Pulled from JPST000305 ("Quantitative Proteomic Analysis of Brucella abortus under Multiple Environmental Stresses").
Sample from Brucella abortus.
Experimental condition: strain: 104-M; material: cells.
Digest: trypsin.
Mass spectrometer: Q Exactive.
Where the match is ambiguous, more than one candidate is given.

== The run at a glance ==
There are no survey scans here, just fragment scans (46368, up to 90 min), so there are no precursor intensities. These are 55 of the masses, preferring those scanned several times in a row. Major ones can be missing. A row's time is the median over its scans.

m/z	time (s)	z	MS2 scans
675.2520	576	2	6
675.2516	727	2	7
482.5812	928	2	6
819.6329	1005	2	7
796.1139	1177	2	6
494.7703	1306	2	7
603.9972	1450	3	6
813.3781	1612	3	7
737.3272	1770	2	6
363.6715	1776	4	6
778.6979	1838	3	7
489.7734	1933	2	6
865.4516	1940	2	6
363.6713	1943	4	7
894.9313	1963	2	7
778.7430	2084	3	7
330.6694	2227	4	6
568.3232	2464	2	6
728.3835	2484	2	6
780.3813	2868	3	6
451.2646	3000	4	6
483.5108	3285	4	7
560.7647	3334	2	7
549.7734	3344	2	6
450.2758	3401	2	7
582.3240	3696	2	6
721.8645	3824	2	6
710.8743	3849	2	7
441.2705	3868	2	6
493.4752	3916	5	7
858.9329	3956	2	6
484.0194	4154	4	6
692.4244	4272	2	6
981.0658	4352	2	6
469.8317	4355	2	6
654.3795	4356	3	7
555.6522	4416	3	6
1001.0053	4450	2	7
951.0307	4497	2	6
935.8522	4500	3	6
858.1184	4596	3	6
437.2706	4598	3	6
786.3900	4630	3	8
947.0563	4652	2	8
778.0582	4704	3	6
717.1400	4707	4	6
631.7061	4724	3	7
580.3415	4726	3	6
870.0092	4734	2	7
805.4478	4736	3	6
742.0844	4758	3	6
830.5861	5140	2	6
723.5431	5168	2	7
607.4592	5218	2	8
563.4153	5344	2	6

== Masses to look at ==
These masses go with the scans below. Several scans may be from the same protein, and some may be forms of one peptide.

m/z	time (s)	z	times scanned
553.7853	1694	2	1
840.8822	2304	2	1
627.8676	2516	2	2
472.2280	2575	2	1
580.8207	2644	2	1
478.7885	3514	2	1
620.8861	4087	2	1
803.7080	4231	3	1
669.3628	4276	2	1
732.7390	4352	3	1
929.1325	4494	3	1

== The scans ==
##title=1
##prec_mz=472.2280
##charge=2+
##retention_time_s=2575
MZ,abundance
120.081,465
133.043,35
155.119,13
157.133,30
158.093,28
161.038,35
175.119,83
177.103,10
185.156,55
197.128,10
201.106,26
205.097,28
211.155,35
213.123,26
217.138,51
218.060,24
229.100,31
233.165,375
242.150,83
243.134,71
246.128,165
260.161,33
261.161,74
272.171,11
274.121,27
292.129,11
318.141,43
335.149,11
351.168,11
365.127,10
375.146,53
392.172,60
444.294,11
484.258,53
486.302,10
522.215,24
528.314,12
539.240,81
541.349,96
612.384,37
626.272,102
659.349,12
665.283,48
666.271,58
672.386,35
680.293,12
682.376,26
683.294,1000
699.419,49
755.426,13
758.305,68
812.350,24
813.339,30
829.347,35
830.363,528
Proposed sequence: IFGSFGC(+57.02)R
Estimated confidence: 99%
Interpreted peaks:
y1: 175.119
y2: 335.149
y3: 392.172
y4: 539.240
y5: 626.272
y6: 683.294
y7: 830.363
b2: 261.161
y1-NH3: 158.093
y3-NH3: 375.146
y4-NH3: 522.215
y6-H2O: 665.283
y6-NH3: 666.271
y7-H2O: 812.350
y7-NH3: 813.339
a2: 233.165
int. FG-CO: 177.103
int. FG: 205.097
int. GC(+57.02): 218.060
int. FGS-H2O: 274.121
int. FGS: 292.129
int. FGC(+57.02): 365.127
immonium F: 120.081
immonium C(cam): 133.043

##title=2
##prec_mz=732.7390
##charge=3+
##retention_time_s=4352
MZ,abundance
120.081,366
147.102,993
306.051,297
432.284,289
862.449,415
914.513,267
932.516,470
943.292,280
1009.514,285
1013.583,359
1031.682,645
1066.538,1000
Proposed sequence: GIVHPVIDTVVGFSDIDTALK
Estimated confidence: 90%
Interpreted peaks:
y4: 432.284
y8: 862.449
y9: 1009.514
y10: 1066.538
b9: 932.516
b9-H2O: 914.513
b10-H2O: 1013.583
immonium F: 120.081

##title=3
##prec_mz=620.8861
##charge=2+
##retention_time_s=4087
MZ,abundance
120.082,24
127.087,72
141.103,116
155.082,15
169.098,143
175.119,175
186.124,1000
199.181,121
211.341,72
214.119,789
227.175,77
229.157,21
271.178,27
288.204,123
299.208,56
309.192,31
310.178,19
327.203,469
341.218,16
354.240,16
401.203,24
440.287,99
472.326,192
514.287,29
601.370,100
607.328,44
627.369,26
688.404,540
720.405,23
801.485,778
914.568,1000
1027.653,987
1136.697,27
Proposed sequence: NVILLSEALIR
Estimated confidence: 99%
Interpreted peaks:
y1: 175.119
y2: 288.204
y4: 472.326
y5: 601.370
y6: 688.404
y7: 801.485
y8: 914.568
y9: 1027.653
b2: 214.119
b3: 327.203
b4: 440.287
y2-NH3: 271.178
b3-H2O: 309.192
b3-NH3: 310.178
a2: 186.124
a3: 299.208
int. IL-CO: 199.181
int. IL: 227.175
int. LSEA: 401.203

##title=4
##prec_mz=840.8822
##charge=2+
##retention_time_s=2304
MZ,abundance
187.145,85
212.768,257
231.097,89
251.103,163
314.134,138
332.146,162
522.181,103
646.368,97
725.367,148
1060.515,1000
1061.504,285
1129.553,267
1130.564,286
Proposed sequence: DYGGEVPGDRDELMK
Estimated confidence: 60%
Interpreted peaks:
y9: 1060.515
b5: 522.181
a2: 251.103

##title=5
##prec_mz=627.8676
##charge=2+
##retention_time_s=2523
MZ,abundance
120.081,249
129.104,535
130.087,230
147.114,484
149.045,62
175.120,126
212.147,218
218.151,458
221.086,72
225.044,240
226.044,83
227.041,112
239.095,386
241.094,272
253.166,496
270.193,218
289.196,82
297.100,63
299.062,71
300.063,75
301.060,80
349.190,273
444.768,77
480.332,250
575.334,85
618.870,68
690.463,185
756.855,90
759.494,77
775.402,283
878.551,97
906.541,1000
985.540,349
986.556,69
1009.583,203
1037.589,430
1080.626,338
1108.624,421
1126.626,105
Proposed sequence: none found

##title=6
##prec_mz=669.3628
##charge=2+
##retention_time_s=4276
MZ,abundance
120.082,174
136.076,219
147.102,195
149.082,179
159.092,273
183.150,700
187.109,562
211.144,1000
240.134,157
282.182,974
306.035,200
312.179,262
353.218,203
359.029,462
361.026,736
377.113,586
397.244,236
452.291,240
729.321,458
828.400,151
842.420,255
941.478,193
Proposed sequence: TC(+57.02)DIPAALVPLAP
Estimated confidence: 90%
Interpreted peaks:
y2: 187.109
y4: 397.244
b3: 377.113
b7: 729.321
b8: 842.420
b9: 941.478
y3-H2O: 282.182
int. PAA: 240.134
int. IPAA: 353.218

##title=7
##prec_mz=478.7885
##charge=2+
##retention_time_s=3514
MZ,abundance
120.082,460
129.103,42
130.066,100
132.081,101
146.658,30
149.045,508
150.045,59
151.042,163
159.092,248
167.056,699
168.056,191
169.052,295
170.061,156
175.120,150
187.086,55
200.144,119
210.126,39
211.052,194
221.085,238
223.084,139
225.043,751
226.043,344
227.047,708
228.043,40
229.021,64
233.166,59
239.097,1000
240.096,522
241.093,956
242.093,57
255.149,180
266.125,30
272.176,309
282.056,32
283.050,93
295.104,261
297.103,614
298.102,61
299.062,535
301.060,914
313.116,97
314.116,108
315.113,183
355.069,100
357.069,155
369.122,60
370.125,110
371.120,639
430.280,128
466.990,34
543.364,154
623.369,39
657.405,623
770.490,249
Proposed sequence: WLNIAAIR
Estimated confidence: 90%
Interpreted peaks:
y1: 175.120
y4: 430.280
y5: 543.364
y6: 657.405
y7: 770.490
a2: 272.176
immonium W: 159.092

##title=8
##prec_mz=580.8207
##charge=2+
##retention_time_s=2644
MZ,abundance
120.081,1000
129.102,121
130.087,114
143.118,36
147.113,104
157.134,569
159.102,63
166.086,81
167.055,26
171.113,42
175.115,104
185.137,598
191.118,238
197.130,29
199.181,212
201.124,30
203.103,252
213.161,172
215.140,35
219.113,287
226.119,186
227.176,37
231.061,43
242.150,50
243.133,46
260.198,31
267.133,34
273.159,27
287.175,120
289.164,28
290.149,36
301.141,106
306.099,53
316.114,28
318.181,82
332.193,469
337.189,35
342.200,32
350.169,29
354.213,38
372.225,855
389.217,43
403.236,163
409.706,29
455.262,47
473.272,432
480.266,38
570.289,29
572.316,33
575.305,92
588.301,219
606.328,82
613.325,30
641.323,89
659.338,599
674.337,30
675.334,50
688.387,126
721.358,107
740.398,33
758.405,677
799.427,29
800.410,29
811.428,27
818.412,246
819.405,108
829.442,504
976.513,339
Proposed sequence: ALFAVADTPQK
Estimated confidence: 99%
Interpreted peaks:
y1: 147.113
y3: 372.225
y4: 473.272
y5: 588.301
y6: 659.338
y7: 758.405
y8: 829.442
y9: 976.513
b4: 403.236
y1-H2O: 129.102
y1-NH3: 130.087
y3-H2O: 354.213
y4-H2O: 455.262
y5-H2O: 570.289
y6-H2O: 641.323
y7-H2O: 740.398
y8-H2O: 811.428
a2: 157.134
int. AV-CO: 143.118
int. AV: 171.113
int. FA-CO: 191.118
int. FA: 219.113
int. PQ: 226.119
int. AVA: 242.150
int. FAV: 318.181
int. FAVA: 389.217
immonium F: 120.081

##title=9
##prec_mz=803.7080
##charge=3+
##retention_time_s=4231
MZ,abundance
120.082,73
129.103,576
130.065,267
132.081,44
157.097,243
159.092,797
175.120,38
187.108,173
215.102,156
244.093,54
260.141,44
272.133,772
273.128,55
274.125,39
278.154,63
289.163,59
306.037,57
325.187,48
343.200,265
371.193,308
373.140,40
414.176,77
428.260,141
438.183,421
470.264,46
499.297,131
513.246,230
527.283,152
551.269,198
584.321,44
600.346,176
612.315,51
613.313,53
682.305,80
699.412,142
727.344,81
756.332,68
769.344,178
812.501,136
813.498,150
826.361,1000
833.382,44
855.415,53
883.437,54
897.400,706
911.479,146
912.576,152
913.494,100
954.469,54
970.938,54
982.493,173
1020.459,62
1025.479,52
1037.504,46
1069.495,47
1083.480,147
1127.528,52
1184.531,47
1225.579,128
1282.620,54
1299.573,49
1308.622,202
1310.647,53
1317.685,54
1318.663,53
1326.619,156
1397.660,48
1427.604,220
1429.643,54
Proposed sequence: GVDVVFEHVGADTWAGSMLC(+57.02)MK
Estimated confidence: 99%
Interpreted peaks:
y2: 278.154
y3: 438.183
y4: 551.269
y5: 682.305
y6: 769.344
y7: 826.361
y8: 897.400
y9: 1083.480
y10: 1184.531
y11: 1299.573
y13: 1427.604
y19(2+): 1069.495
b2: 157.097
b4: 371.193
b5: 470.264
b8: 883.437
b9: 982.493
b12: 1225.579
b13: 1326.619
y2-H2O: 260.141
b13-H2O: 1308.622
b17-H2O(2+): 855.415
a2: 129.103
a4: 343.200
int. VD-CO: 187.108
int. VD: 215.102
int. GAD: 244.093
int. FEH: 414.176
int. VFEH: 513.246
immonium F: 120.082
immonium W: 159.092
Another precursor seems to contribute: FTGANDYAAIEGADVVIVTAGVPR (3+, m/z 802.75): y1 175.120, y4 428.260, y5 499.297, y6 600.346, y7 699.412, y8 812.501

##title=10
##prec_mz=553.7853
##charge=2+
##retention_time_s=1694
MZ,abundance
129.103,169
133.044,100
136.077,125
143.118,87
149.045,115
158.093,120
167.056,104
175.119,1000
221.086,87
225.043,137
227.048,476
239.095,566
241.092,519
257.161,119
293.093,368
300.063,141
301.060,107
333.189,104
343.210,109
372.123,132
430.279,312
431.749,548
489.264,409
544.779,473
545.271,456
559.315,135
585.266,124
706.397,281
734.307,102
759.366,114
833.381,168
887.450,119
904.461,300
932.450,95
Proposed sequence: EDRFEGVVR
Estimated confidence: 99%
Interpreted peaks:
y1: 175.119
y4: 430.279
y5: 559.315
y6: 706.397
y7(2+): 431.749
y8(2+): 489.264
b6: 734.307
b7: 833.381
b8: 932.450
y1-NH3: 158.093
y2-NH3: 257.161
a8: 904.461
precursor-H2O(2+): 544.779
precursor-NH3(2+): 545.271

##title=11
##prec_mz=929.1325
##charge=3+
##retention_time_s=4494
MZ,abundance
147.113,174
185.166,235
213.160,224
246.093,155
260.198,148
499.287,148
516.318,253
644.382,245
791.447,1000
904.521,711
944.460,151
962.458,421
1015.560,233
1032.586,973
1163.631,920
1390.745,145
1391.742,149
Proposed sequence: LVTC(+57.02)GSTSGVSTNMNLMQLFQQQLK
Estimated confidence: 90%
Interpreted peaks:
y1: 147.113
y2: 260.198
y4: 516.318
y5: 644.382
y6: 791.447
y7: 904.521
y8: 1032.586
y9: 1163.631
y11: 1390.745
b2: 213.160
b10: 962.458
y4-NH3: 499.287
y8-NH3: 1015.560
b10-H2O: 944.460
a2: 185.166
int. NM: 246.093
y11+i: 1391.742

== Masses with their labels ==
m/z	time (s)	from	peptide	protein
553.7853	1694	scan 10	EDRFEGVVR	Alcohol dehydrogenase, zinc-containing (Q57DQ4)
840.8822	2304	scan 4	DYGGEVPGDRDELMK (uncertain)	nth, if the peptide is right
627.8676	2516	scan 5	no label	-
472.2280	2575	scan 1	IFGSFGC(+57.02)R	Alcohol dehydrogenase, zinc-containing (Q57DQ4)
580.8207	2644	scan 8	ALFAVADTPQK	nth
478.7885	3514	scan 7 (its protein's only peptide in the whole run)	WLNIAAIR	Sel1 repeat family protein (Q57EB1) (rests on one peptide)
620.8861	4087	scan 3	NVILLSEALIR	nth
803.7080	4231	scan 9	GVDVVFEHVGADTWAGSMLC(+57.02)MK	Alcohol dehydrogenase, zinc-containing (Q57DQ4)
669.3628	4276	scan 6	TC(+57.02)DIPAALVPLAP	nth
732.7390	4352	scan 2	GIVHPVIDTVVGFSDIDTALK	Alcohol dehydrogenase, zinc-containing (Q57DQ4)
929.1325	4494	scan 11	LVTC(+57.02)GSTSGVSTNMNLMQLFQQQLK	Alcohol dehydrogenase, zinc-containing (Q57DQ4)

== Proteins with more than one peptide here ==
- Scans 1, 2, 9, 10 and 11: 5 peptides of Alcohol dehydrogenase, zinc-containing (BruAb1_0864, Q57DQ4). These scans cover residues 219-227, 234-255, 260-292 and 306-326 of its 342 residues.
- Scans 3, 6 and 8: 3 peptides of Endonuclease III (nth, Q57FL0). These scans cover residues 80-90, 115-125 and 236-248 of its 248 residues. Scan 4 may belong here too.